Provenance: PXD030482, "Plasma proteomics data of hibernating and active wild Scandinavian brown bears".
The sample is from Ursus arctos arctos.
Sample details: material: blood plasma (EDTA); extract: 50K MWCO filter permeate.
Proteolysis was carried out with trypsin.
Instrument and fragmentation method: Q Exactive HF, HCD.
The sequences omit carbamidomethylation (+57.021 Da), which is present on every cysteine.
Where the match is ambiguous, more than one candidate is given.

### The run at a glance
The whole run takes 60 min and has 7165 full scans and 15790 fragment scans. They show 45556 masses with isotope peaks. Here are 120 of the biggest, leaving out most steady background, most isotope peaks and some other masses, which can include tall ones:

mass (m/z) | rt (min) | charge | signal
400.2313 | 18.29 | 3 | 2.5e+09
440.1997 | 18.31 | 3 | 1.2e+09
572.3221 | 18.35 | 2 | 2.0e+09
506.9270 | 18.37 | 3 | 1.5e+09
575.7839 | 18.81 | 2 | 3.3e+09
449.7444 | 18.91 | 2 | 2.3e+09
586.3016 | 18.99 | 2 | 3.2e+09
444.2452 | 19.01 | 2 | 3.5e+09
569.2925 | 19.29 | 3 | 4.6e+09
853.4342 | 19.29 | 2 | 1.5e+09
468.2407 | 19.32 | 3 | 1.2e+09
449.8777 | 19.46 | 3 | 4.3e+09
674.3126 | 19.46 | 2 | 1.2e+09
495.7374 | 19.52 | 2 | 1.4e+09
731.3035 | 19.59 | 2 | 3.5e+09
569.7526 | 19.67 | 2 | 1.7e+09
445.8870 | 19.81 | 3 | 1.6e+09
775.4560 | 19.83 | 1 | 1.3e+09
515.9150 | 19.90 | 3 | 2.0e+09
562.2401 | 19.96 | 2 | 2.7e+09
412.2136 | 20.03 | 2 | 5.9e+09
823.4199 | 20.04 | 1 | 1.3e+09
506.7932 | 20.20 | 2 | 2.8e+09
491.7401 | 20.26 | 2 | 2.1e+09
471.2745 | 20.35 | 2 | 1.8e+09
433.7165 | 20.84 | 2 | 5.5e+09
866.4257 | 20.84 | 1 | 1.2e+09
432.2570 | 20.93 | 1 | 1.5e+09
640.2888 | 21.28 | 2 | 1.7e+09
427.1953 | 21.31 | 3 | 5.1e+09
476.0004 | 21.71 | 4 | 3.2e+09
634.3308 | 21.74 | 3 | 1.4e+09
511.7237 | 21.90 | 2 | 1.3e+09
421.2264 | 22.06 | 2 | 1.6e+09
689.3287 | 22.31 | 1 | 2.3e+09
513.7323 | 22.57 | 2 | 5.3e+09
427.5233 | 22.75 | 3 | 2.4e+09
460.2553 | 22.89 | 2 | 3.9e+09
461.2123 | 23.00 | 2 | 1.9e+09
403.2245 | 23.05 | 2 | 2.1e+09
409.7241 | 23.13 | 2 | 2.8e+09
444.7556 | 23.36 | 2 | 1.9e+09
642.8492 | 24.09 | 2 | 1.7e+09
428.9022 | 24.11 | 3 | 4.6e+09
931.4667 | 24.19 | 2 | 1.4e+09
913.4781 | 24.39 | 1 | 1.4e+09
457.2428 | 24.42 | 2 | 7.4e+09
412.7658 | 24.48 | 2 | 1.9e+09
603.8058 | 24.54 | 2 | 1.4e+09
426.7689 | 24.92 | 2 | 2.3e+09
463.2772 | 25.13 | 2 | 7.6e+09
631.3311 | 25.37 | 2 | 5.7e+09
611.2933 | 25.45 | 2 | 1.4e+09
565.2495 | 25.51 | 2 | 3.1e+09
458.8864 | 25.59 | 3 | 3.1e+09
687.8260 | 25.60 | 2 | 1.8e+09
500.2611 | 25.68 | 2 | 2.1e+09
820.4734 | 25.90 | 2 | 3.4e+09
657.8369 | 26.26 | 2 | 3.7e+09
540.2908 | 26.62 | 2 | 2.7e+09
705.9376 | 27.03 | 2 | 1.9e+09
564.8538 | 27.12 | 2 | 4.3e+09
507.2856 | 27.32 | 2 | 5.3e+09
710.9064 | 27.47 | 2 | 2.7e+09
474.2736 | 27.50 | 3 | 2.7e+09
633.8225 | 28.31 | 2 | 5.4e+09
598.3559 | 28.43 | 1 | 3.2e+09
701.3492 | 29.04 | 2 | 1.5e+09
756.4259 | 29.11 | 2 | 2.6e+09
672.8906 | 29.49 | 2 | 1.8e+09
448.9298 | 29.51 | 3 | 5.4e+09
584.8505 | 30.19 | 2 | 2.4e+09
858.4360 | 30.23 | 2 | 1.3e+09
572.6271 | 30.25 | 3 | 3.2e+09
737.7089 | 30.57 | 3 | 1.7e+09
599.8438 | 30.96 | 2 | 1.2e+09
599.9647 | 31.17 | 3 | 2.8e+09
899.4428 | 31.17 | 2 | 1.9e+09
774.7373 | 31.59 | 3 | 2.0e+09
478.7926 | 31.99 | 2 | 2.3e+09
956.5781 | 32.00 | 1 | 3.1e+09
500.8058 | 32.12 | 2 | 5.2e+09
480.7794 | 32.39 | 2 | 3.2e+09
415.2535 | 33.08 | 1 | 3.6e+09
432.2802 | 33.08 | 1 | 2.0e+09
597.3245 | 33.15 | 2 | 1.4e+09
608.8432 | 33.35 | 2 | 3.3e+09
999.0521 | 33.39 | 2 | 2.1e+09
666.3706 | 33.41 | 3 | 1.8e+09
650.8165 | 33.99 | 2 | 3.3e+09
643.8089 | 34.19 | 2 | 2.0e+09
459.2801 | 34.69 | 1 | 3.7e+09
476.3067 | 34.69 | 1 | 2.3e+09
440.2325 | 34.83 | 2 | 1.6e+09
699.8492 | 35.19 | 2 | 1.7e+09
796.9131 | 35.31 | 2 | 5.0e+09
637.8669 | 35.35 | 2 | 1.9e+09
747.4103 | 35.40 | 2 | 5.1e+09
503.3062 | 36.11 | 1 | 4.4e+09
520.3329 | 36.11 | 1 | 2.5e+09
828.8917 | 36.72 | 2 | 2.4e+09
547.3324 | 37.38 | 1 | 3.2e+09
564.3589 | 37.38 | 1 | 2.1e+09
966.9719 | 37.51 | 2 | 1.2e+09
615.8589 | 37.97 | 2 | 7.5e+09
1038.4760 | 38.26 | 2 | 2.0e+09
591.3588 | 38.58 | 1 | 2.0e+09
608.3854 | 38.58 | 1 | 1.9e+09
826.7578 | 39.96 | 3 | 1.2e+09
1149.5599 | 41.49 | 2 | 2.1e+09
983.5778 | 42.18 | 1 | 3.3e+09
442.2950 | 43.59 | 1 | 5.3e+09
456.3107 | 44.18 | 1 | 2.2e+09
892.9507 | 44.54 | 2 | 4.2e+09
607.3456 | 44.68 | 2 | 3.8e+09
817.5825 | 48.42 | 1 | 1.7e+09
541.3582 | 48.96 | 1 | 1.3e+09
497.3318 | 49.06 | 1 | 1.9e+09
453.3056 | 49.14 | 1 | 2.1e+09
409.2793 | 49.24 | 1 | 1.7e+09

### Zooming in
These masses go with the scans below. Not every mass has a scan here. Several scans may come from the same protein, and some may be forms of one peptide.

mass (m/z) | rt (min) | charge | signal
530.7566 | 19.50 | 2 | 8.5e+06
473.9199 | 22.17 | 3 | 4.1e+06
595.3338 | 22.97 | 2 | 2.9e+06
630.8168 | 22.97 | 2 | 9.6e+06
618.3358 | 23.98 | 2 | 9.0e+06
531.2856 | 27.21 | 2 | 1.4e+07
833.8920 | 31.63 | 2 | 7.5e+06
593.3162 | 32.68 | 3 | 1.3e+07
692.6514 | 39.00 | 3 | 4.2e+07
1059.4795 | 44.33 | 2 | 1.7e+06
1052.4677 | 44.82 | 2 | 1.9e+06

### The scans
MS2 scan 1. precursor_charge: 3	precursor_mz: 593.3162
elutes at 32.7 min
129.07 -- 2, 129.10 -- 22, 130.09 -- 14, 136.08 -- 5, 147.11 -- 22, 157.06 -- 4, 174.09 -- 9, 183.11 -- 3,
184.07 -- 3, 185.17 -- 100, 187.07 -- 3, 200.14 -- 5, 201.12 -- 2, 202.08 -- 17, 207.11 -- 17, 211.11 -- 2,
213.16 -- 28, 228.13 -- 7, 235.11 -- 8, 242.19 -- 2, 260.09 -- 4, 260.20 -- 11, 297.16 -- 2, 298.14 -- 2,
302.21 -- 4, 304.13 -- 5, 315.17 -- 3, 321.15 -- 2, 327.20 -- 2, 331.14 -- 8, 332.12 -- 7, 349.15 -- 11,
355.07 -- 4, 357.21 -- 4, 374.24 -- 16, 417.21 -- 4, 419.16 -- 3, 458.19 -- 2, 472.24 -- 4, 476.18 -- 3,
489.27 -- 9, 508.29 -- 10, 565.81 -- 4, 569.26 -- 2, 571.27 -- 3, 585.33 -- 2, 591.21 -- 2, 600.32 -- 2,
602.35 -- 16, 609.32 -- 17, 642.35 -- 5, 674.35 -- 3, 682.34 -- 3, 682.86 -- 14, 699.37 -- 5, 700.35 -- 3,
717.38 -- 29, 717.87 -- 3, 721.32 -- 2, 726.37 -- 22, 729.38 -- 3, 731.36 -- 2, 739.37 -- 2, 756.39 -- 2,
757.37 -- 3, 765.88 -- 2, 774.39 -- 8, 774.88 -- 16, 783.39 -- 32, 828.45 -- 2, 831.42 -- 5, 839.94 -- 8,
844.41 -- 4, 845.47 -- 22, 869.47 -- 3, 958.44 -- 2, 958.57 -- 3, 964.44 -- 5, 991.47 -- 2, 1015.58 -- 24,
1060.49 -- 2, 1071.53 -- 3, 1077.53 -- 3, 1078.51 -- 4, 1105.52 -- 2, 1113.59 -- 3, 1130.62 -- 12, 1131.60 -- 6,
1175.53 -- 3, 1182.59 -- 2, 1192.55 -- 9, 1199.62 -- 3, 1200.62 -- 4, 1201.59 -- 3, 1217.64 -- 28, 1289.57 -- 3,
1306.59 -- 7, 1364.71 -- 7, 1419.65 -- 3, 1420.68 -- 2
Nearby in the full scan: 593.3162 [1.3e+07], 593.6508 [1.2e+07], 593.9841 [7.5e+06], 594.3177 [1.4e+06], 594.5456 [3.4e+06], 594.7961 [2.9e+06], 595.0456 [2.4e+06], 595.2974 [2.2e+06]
Assignments:
147.11  y1
260.20  y2
374.24  y3
489.27  y4
602.35  y5
717.38  y6
845.47  y7
1015.58  y9
508.29  y9^2
1130.62  y10
565.81  y10^2
1217.64  y11
609.32  y11^2
1364.71  y12
682.86  y12^2
726.37  y13^2
783.39  y14^2
839.94  y15^2
213.16  b2
327.20  b3
129.10  y1-H2O
130.09  y1-NH3
242.19  y2-H2O
357.21  y3-NH3
472.24  y4-NH3
699.37  y6-H2O
700.35  y6-NH3
828.45  y7-NH3
1113.59  y10-NH3
1199.62  y11-H2O
1200.62  y11-NH3
600.32  y11-H2O^2
674.35  y12-NH3^2
717.87  y13-NH3^2
774.39  y14-H2O^2
774.88  y14-NH3^2
831.42  y15-NH3^2
185.17  a2
174.09  int NS-CO
184.07  int NS-H2O
200.14  int LN-CO
202.08  int NS
207.11  int SF-CO
228.13  int LN
235.11  int SF
260.09  int SDG
297.16  int LNS-H2O
315.17  int LNS
331.14  int NSF-H2O
349.15  int NSF
458.19  int N(deam)LDN
Candidate peptides: {"VLNSFSDGLKN(deam)LDNLK": 0.98}
Protein: Hemoglobin subunit beta (HBB, P68011, Ursus maritimus) (or a close relative)

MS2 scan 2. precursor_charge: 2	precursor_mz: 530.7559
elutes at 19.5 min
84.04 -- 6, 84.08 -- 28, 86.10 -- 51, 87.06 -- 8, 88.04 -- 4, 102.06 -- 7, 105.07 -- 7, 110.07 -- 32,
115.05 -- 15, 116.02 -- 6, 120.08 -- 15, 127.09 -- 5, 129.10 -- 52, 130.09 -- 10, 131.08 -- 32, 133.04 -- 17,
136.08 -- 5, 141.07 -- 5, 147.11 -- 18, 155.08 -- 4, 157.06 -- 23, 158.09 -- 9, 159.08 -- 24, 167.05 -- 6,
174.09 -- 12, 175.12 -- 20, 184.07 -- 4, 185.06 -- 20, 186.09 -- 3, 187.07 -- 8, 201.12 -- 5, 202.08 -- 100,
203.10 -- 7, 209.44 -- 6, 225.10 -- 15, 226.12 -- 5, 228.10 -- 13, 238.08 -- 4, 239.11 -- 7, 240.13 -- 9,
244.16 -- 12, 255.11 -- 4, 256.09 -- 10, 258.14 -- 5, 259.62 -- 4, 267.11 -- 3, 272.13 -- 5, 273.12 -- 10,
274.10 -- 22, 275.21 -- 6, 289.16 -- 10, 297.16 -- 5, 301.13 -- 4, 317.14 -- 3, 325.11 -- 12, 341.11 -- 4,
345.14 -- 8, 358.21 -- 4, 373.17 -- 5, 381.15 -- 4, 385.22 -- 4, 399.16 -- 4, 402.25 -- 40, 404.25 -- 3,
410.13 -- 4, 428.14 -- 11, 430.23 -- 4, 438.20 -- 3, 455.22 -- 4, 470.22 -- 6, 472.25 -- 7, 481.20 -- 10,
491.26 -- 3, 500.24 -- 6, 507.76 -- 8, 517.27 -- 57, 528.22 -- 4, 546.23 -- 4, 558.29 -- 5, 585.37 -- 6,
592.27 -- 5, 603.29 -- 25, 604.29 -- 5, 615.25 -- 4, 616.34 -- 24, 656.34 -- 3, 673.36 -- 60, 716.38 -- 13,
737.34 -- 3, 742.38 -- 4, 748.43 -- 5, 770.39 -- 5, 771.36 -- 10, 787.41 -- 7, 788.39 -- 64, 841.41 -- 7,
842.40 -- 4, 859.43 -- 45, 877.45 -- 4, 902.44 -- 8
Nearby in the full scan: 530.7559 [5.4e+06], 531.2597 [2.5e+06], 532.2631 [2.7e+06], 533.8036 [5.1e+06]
Assignments:
147.11  y1
244.16  y2
358.21  y3
472.25  y4
603.29  y5
716.38  y6
787.41  y7
902.44  y8
159.08  b2
274.10  b3
345.14  b4
129.10  y1-H2O
130.09  y1-NH3
455.22  y4-NH3
770.39  y7-NH3
141.07  b2-H2O
256.09  b3-H2O
131.08  a2
84.08  imm(K-NH3)
86.10  imm(L/I)
87.06  imm(N)
88.04  imm(D)
Candidate peptides: {"SADAIMNNPK": 0.99}
Protein: Hemoglobin subunit beta (HBB, P68011, Ursus maritimus) (or a close relative)

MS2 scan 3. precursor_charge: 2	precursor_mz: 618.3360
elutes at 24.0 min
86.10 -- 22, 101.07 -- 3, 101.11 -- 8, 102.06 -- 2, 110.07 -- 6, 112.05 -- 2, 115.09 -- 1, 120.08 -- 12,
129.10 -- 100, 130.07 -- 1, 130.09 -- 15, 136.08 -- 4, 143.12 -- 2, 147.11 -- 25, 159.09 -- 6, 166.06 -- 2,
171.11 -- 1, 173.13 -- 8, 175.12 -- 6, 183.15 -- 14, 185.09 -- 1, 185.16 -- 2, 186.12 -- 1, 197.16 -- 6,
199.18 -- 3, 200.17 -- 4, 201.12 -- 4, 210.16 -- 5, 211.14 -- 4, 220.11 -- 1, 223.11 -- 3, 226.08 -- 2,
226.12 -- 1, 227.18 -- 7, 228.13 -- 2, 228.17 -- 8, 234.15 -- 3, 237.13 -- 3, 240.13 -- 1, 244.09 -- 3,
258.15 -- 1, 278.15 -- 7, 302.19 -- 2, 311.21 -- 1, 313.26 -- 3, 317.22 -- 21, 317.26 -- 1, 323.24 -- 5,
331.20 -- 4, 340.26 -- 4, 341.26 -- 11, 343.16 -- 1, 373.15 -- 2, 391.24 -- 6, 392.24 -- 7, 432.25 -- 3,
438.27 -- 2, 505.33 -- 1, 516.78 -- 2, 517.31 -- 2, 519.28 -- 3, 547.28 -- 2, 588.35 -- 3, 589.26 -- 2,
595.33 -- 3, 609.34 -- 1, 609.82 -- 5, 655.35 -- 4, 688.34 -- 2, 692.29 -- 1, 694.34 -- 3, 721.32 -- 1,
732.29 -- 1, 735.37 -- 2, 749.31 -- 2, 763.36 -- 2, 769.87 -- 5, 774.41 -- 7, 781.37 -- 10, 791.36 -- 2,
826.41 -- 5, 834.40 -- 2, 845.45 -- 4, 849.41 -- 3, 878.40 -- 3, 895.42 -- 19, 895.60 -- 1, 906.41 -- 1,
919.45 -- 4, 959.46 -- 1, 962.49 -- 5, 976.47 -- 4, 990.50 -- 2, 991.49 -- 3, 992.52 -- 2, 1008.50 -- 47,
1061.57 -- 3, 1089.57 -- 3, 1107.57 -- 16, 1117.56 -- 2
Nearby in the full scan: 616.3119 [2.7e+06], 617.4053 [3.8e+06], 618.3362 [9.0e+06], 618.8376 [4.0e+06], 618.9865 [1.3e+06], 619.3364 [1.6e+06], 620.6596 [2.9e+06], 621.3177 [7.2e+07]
Assignments:
147.11  y1
317.22  y3
432.25  y4
547.28  y5
694.34  y6
781.37  y7
895.42  y8
1008.50  y9
1107.57  y10
228.17  b2
341.26  b3
919.45  b8
976.47  b9
1089.57  b10
129.10  y1-H2O
130.09  y1-NH3
763.36  y7-H2O
878.40  y8-NH3
990.50  y9-H2O
210.16  b2-H2O
211.14  b2-NH3
323.24  b3-H2O
438.27  b4-NH3
959.46  b9-NH3
101.11  a1
200.17  a2
313.26  a3
1061.57  a10
609.34  parent-H2O^2
609.82  parent-NH3^2
143.12  int GL-CO
171.11  int GL
228.13  int LN
86.10  imm(L/I)
120.08  imm(F)
Candidate peptides: {"KVLNSFS(fo)DGLK": 0.80, "KVLNS(fo)FSDGLK": 0.05, "other": 0.15}
Protein: Hemoglobin subunit beta (HBB, P68011, Ursus maritimus) (or a close relative)

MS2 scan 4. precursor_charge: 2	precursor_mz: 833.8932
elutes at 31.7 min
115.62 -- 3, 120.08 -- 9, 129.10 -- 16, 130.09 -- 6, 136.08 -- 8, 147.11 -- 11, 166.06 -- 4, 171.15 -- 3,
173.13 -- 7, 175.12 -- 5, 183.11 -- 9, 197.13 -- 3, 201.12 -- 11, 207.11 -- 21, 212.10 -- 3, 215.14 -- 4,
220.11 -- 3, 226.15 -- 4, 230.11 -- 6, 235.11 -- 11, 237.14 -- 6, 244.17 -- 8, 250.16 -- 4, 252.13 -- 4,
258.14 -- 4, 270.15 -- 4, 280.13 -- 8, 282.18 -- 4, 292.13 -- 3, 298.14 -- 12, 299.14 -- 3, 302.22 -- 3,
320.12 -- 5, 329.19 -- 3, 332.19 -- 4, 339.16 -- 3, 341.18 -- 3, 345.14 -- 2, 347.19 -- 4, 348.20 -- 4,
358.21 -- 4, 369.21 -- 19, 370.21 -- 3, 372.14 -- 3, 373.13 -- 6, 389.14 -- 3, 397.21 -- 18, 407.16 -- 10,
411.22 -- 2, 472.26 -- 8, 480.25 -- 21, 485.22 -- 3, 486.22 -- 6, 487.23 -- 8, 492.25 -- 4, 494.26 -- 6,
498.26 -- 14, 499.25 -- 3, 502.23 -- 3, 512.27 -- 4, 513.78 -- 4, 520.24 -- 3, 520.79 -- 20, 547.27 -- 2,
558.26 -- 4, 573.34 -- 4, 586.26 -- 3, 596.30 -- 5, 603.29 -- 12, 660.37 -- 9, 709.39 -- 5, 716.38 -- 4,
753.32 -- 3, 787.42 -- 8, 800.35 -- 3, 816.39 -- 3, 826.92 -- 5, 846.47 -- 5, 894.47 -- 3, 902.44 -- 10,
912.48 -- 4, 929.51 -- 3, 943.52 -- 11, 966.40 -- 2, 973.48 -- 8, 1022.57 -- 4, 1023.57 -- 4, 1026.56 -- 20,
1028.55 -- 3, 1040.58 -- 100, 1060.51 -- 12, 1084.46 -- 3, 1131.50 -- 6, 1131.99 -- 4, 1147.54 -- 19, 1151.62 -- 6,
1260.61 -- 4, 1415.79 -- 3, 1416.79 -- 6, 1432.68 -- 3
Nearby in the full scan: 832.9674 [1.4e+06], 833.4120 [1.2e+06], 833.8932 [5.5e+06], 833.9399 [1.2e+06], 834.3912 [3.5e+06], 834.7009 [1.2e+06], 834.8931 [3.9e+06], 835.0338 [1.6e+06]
Against scan 2, this peptide measures about 606.27 Da heavier. Recurring here: scan 2's y1, y2, y3, y4, y5, y6, y7 and y8.
Assignments:
147.11  y1
244.17  y2
358.21  y3
472.26  y4
603.29  y5
716.38  y6
787.42  y7
902.44  y8
973.48  y9
1060.51  y10
1147.54  y11
1260.61  y12
1432.68  y14
235.11  b2
292.13  b3
407.16  b4
520.24  b5
129.10  y1-H2O
130.09  y1-NH3
226.15  y2-H2O
341.18  y3-NH3
586.26  y5-NH3
389.14  b4-H2O
502.23  b5-H2O
207.11  a2
492.25  a5
320.12  int FGD
345.14  int SADA
120.08  imm(F)
Candidate peptides: {"SFGDLSSADAIMNNPK": 0.99}
Protein: Hemoglobin subunit beta (HBB, P68011, Ursus maritimus) (or a close relative)

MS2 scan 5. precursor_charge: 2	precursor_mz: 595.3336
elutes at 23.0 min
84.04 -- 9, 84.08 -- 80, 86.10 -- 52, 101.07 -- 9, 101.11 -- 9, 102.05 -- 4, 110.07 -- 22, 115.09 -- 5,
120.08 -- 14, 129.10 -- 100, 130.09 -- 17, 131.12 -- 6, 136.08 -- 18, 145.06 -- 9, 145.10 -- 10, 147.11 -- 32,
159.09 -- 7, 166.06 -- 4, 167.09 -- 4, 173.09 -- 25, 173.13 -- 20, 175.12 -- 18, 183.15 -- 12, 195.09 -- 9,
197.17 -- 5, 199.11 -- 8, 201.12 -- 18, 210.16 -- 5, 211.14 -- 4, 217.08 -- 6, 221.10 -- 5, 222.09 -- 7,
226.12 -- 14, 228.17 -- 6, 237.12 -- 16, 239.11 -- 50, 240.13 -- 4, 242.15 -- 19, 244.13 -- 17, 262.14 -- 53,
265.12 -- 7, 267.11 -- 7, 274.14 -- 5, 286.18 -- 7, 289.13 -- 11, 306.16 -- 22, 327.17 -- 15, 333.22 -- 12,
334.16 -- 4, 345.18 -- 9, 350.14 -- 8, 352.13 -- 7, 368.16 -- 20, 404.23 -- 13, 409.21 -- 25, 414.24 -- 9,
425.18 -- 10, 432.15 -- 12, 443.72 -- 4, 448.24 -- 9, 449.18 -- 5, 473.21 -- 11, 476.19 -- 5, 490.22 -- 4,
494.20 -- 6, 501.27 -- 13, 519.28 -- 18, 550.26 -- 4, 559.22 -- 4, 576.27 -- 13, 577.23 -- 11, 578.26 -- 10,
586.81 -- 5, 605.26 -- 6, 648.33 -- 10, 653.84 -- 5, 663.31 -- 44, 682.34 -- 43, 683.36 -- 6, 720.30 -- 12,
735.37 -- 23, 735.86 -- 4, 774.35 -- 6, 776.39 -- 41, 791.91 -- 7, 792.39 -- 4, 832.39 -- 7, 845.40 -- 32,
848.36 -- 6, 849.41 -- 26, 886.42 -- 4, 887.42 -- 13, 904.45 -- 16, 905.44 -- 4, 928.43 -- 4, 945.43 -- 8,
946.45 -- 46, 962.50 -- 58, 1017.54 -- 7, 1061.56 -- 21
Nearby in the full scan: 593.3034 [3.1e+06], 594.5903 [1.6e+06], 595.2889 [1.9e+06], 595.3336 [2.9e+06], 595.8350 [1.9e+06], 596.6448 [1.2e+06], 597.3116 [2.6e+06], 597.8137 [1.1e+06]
Assignments:
147.11  y1
414.24  y4
501.27  y5
648.33  y6
735.37  y7
849.41  y8
962.50  y9
1061.56  y10
228.17  b2
129.10  y1-H2O
130.09  y1-NH3
832.39  y8-NH3
210.16  b2-H2O
211.14  b2-NH3
101.11  a1
586.81  parent-NH3^2
84.08  imm(K-NH3)
86.10  imm(L/I)
120.08  imm(F)
Candidate peptides: {"KVLNSFSD(-h2o)GLK": 0.65, "KVLNSFS(-h2o)DGLK": 0.10, "KVLNS(-h2o)FSDGLK": 0.05, "other": 0.20}
Protein: Hemoglobin subunit beta (HBB, P68011, Ursus maritimus) (or a close relative)

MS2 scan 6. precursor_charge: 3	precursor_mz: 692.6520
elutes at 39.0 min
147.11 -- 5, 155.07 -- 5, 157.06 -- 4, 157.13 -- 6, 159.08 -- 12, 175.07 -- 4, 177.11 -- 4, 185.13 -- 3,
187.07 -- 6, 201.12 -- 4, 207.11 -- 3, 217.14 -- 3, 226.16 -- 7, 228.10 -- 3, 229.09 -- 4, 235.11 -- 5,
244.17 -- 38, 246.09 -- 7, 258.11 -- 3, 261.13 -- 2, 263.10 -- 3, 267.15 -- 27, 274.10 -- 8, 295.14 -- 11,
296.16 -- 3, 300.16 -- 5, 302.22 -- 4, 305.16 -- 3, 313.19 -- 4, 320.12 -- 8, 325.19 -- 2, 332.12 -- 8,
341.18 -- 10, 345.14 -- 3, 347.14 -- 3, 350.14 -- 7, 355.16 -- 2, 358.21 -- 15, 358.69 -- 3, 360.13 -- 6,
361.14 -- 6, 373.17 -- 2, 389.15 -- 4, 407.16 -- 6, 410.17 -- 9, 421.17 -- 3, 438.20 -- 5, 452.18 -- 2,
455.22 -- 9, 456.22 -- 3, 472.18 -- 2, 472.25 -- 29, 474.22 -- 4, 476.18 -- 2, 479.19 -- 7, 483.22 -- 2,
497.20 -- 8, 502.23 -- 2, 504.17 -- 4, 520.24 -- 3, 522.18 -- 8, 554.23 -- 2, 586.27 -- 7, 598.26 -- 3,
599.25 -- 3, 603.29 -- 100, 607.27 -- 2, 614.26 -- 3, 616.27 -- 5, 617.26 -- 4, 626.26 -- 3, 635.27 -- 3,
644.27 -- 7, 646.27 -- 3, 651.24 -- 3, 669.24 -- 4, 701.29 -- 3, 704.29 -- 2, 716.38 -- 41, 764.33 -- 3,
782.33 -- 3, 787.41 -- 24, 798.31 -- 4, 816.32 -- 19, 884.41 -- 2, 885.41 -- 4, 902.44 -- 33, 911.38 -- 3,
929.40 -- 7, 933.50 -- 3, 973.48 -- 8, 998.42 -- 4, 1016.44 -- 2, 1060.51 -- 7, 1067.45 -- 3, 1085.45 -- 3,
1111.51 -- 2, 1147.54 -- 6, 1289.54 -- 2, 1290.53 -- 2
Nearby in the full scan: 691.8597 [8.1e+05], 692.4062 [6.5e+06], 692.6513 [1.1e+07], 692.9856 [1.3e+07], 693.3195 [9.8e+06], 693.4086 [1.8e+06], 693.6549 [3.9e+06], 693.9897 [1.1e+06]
Against scan 4, the neutral mass is about 409.16 Da heavier. Shared peaks include scan 4's y4, y5, y6, y7, y8, y9, y10 and y11. Shifted by that mass: that scan's b2 to 644.27 (b5 here), b3 to 701.29 (b6 here), b4 to 816.32 (b7 here), b5 to 929.40 (b8 here).
Assignments:
147.11  y1
244.17  y2
358.21  y3
472.25  y4
603.29  y5
716.38  y6
358.69  y6^2
787.41  y7
902.44  y8
973.48  y9
1060.51  y10
1147.54  y11
295.14  b2
410.17  b3
497.20  b4
644.27  b5
701.29  b6
816.32  b7
929.40  b8
1016.44  b9
1289.54  b12
226.16  y2-H2O
341.18  y3-NH3
455.22  y4-NH3
586.27  y5-NH3
885.41  y8-NH3
479.19  b4-H2O
626.26  b5-H2O
798.31  b7-H2O
998.42  b9-H2O
1085.45  b10-H2O
267.15  a2
616.27  a5
157.06  int SS-H2O
157.13  int AI-CO
159.08  int SA
175.07  int SS
185.13  int AI
187.07  int AD
201.12  int LS
207.11  int SF-CO
229.09  int NN
235.11  int SF
246.09  int MN
258.11  int ADA
263.10  int FD
274.10  int SAD
300.16  int DAI
320.12  int FGD
332.12  int FDS-H2O
345.14  int SADA
350.14  int FDS
360.13  int MNN
361.14  int SSAD
373.17  int GDLS
407.16  int DSFG
1290.53  b12+i
Candidate peptides: {"FFDSFGDLSSADAIMNNPK": 0.99}
Protein: Hemoglobin subunit beta (HBB, P68011, Ursus maritimus) (or a close relative)

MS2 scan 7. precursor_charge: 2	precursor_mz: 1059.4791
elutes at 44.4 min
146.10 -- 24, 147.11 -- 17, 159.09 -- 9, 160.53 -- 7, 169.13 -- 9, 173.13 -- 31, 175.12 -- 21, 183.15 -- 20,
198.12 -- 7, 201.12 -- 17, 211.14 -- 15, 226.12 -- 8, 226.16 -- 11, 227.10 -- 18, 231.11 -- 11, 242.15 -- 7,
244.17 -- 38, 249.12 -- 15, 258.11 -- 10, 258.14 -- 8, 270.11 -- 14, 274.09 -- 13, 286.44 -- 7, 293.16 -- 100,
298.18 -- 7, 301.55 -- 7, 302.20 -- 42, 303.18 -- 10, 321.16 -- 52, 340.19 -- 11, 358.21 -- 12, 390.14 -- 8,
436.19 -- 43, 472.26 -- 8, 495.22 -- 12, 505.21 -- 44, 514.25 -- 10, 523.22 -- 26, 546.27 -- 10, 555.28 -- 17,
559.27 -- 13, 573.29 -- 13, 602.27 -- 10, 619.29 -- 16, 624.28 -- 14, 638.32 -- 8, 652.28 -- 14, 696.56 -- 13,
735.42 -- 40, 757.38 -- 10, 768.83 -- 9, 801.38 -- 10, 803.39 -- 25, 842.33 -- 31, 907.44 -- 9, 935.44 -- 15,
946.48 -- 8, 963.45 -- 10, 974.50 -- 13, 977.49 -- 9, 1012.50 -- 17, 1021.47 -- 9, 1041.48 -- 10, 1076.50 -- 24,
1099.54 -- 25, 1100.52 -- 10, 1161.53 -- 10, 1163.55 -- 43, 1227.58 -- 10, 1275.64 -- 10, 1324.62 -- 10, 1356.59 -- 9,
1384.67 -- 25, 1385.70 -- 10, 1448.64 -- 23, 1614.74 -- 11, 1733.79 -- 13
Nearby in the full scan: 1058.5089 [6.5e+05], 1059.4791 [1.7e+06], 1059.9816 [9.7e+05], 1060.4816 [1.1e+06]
Against scan 6, the neutral mass is about 42.01 Da heavier. Shared peaks include that scan's y1, y2, y3 and y4.
Assignments:
147.11  y1
244.17  y2
358.21  y3
472.26  y4
619.29  y5
1076.50  y10
1163.55  y11
321.16  b2
436.19  b3
523.22  b4
842.33  b7
226.16  y2-H2O
555.28  y5-CH4SO
1012.50  y10-CH4SO
1099.54  y11-CH4SO
1384.67  y14-CH4SO
1733.79  y17-CH4SO
505.21  b4-H2O
652.28  b5-H2O
146.10  a1
293.16  a2
495.22  a4
173.13  int LS-CO
201.12  int LS
258.11  int ADA
Candidate peptides: {"(+26)-FFDSFGDLSSADAIM(ox)NNPK": 0.90}
Protein: Hemoglobin subunit beta (HBB, P68011, Ursus maritimus) (or a close relative)

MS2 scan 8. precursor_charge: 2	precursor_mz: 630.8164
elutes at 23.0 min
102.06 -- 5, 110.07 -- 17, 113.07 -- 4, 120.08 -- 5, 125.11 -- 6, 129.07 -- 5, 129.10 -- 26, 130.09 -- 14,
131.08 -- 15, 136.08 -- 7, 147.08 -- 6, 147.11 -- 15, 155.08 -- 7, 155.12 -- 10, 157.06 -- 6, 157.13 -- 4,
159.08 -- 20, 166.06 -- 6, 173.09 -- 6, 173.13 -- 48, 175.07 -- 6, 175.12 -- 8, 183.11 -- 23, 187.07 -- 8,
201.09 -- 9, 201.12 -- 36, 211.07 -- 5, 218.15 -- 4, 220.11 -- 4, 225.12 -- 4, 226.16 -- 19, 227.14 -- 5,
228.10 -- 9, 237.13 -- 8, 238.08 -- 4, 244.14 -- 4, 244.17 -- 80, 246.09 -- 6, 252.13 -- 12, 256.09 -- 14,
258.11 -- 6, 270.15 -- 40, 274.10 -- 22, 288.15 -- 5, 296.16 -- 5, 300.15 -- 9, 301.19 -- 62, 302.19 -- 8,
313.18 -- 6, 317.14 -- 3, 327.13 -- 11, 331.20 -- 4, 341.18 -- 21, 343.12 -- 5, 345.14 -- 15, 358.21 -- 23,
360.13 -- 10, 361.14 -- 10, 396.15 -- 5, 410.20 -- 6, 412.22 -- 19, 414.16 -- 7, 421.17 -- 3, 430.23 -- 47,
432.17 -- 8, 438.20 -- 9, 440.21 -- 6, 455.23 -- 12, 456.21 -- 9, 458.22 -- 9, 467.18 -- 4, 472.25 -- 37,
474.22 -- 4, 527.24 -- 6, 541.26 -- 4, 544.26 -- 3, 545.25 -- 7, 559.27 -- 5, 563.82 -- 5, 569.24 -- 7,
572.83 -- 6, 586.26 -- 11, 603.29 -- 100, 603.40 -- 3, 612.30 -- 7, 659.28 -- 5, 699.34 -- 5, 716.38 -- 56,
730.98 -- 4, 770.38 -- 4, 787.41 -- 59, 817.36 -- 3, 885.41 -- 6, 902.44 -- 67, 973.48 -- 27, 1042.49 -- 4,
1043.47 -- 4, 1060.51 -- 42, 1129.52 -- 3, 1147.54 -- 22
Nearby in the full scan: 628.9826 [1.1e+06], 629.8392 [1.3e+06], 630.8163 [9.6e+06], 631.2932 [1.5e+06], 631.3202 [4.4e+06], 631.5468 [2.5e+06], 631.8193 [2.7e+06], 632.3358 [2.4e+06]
Relative to scan 2, this peptide measures about 200.12 Da heavier. Shared peaks include scan 2's y1, y2, y3, y4, y5, y6, y7 and y8. Shifted by that mass: scan 2's b3 to 474.22 (b5 here), b4 to 545.25 (b6 here).
Assignments:
147.11  y1
244.17  y2
358.21  y3
472.25  y4
603.29  y5
716.38  y6
787.41  y7
902.44  y8
973.48  y9
1060.51  y10
1147.54  y11
201.12  b2
288.15  b3
474.22  b5
545.25  b6
129.10  y1-H2O
130.09  y1-NH3
226.16  y2-H2O
227.14  y2-NH3
455.23  y4-NH3
586.26  y5-NH3
699.34  y6-NH3
770.38  y7-NH3
1042.49  y10-H2O
183.11  b2-H2O
270.15  b3-H2O
341.18  b4-H2O
456.21  b5-H2O
527.24  b6-H2O
885.41  b9-H2O
173.13  a2
131.08  int SA-CO
147.08  int SS-CO
157.06  int SS-H2O
159.08  int SA
175.07  int SS
187.07  int AD
246.09  int MN
256.09  int SAD-H2O
258.11  int ADA
274.10  int SAD
300.15  int DAI
345.14  int SADA
360.13  int MNN
361.14  int SSAD
Candidate peptides: {"LSSADAIMNNPK": 0.99}
Protein: Hemoglobin subunit beta (HBB, P68011, Ursus maritimus) (or a close relative)

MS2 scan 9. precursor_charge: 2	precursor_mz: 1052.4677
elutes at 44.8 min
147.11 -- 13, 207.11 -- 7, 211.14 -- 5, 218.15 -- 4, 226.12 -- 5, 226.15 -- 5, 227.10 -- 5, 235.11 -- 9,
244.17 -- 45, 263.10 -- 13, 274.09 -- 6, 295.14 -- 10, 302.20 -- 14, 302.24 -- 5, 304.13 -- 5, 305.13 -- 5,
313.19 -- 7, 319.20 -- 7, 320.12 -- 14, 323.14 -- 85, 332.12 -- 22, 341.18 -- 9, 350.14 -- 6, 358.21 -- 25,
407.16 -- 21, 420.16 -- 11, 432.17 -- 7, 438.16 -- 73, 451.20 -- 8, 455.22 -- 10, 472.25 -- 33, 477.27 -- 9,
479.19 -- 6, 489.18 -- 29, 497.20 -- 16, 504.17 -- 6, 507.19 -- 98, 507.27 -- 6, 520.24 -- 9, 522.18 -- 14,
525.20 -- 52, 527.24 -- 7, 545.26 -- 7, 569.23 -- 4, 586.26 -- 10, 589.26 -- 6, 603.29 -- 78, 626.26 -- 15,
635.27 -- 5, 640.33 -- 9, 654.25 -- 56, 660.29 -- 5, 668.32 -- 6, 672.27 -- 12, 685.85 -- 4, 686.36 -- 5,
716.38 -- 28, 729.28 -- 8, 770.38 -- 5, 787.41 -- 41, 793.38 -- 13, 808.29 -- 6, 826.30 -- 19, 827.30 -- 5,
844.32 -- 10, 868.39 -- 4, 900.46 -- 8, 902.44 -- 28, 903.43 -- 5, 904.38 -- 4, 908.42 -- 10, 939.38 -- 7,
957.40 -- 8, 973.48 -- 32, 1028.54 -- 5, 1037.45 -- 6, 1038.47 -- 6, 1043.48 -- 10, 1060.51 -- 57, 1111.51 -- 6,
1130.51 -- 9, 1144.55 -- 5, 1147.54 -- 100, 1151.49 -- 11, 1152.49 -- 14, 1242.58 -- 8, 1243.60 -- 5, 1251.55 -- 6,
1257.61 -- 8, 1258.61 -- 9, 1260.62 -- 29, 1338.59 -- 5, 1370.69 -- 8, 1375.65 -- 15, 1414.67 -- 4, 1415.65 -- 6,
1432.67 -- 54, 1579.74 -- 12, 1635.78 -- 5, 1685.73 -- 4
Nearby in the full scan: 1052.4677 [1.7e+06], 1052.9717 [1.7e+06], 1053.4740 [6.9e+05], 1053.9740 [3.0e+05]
Relative to scan 6, the neutral mass is about 27.99 Da heavier. Shared peaks include that scan's y4, y5, y6, y7, y8, y9, y10 and y11. Moved by the same mass: scan 6's b2 to 323.14, b3 to 438.16, b4 to 525.20, b5 to 672.27, b7 to 844.32.
Assignments:
147.11  y1
244.17  y2
358.21  y3
472.25  y4
603.29  y5
716.38  y6
787.41  y7
902.44  y8
973.48  y9
1060.51  y10
1147.54  y11
1260.62  y12
1375.65  y13
1432.67  y14
1579.74  y15
323.14  b2
438.16  b3
525.20  b4
672.27  b5
844.32  b7
957.40  b8
226.15  y2-H2O
341.18  y3-NH3
455.22  y4-NH3
586.26  y5-NH3
770.38  y7-NH3
1130.51  y11-NH3
1243.60  y12-NH3
1414.67  y14-H2O
1415.65  y14-NH3
305.13  b2-H2O
420.16  b3-H2O
507.19  b4-H2O
654.25  b5-H2O
826.30  b7-H2O
939.38  b8-H2O
295.14  a2
497.20  a4
207.11  int SF-CO
235.11  int SF
263.10  int FD
320.12  int FGD
332.12  int FDS-H2O
350.14  int FDS
407.16  int DSFG
Candidate peptides: {"(fo)-FFDSFGDLSSADAIMNNPK": 0.70, "other": 0.30}
Protein: Hemoglobin subunit beta (HBB, P68011, Ursus maritimus) (or a close relative), if the peptide is right

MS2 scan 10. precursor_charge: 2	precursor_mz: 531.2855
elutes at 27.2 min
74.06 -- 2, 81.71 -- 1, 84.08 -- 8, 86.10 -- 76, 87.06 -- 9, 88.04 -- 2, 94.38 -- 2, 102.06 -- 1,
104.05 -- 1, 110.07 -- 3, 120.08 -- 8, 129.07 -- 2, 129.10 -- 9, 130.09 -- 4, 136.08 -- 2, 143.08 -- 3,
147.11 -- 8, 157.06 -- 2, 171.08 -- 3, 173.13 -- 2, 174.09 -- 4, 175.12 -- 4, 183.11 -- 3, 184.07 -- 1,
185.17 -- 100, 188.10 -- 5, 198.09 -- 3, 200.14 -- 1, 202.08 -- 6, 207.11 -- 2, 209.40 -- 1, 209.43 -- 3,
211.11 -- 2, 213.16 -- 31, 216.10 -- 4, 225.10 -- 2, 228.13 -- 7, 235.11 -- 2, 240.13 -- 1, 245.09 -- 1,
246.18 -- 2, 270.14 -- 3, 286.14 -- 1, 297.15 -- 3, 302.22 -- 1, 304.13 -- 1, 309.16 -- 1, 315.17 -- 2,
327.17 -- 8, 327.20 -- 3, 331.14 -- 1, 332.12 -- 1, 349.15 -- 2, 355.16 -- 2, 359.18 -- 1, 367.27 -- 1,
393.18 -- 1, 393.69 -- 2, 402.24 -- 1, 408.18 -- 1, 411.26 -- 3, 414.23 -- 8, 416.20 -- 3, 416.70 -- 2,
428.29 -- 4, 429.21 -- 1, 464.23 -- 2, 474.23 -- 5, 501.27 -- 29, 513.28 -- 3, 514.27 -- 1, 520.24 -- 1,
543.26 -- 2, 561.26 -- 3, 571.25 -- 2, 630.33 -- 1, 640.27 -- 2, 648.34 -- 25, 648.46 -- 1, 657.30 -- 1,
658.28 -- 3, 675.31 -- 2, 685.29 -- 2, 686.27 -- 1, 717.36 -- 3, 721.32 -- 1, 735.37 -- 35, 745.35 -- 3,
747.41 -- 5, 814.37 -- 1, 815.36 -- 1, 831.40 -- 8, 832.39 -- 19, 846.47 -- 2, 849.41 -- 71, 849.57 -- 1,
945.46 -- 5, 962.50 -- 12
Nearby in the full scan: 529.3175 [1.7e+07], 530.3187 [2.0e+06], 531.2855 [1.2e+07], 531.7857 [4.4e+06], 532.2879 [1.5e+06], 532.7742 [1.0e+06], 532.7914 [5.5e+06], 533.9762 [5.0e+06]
Relative to scan 1, this peptide measures about 716.37 Da lighter. The peaks in common include scan 1's b2, b3 and y1. Moved by the same mass: scan 1's y11 to 501.27 (y5 here).
Assignments:
147.11  y1
501.27  y5
735.37  y7
849.41  y8
962.50  y9
213.16  b2
327.20  b3
414.23  b4
648.34  b6
745.35  b7
129.10  y1-H2O
130.09  y1-NH3
717.36  y7-H2O
359.18  y7-H2O^2
831.40  y8-H2O
832.39  y8-NH3
416.20  y8-H2O^2
416.70  y8-NH3^2
945.46  y9-NH3
630.33  b6-H2O
185.17  a2
174.09  int NS-CO
184.07  int NS-H2O
200.14  int LN-CO
202.08  int NS
207.11  int SF-CO
228.13  int LN
235.11  int SF
297.15  int LNS-H2O
315.17  int LNS
331.14  int NSF-H2O
332.12  int FSD(-h2o)
349.15  int NSF
355.16  int SD(-h2o)GL
84.08  imm(K-NH3)
86.10  imm(L/I)
87.06  imm(N)
120.08  imm(F)
Candidate peptides: {"VLNSFSD(-h2o)GLK": 0.80, "VLNSFS(-h2o)DGLK": 0.05, "other": 0.15}
Protein: Hemoglobin subunit beta (HBB, P68011, Ursus maritimus) (or a close relative)

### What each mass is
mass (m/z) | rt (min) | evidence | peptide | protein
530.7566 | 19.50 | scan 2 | SADAIMNNPK | HBB (or a close relative)
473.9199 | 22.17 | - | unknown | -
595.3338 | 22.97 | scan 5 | KVLNSFSD(-h2o)GLK (site uncertain) | HBB (or a close relative)
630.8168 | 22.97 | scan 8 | LSSADAIMNNPK | HBB (or a close relative)
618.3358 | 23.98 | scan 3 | KVLNSFS(fo)DGLK (site uncertain) | HBB (or a close relative)
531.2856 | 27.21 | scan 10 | VLNSFSD(-h2o)GLK (site uncertain) | HBB (or a close relative)
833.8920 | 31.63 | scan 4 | SFGDLSSADAIMNNPK | HBB (or a close relative)
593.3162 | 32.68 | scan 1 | VLNSFSDGLKN(deam)LDNLK | HBB (or a close relative)
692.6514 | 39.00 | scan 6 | FFDSFGDLSSADAIMNNPK | HBB (or a close relative)
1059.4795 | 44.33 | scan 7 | (+26)-FFDSFGDLSSADAIM(ox)NNPK | HBB (or a close relative)
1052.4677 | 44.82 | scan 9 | (fo)-FFDSFGDLSSADAIMNNPK (uncertain) | HBB (or a close relative), if the peptide is right

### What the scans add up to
- Scans 1, 2, 3, 4, 5, 6, 7, 8 and 10: 7 peptides of Hemoglobin subunit beta (HBB, P68011, Ursus maritimus). These scans cover residues 41-59 and 66-82 of its 146 residues. Scan 9 may belong here too.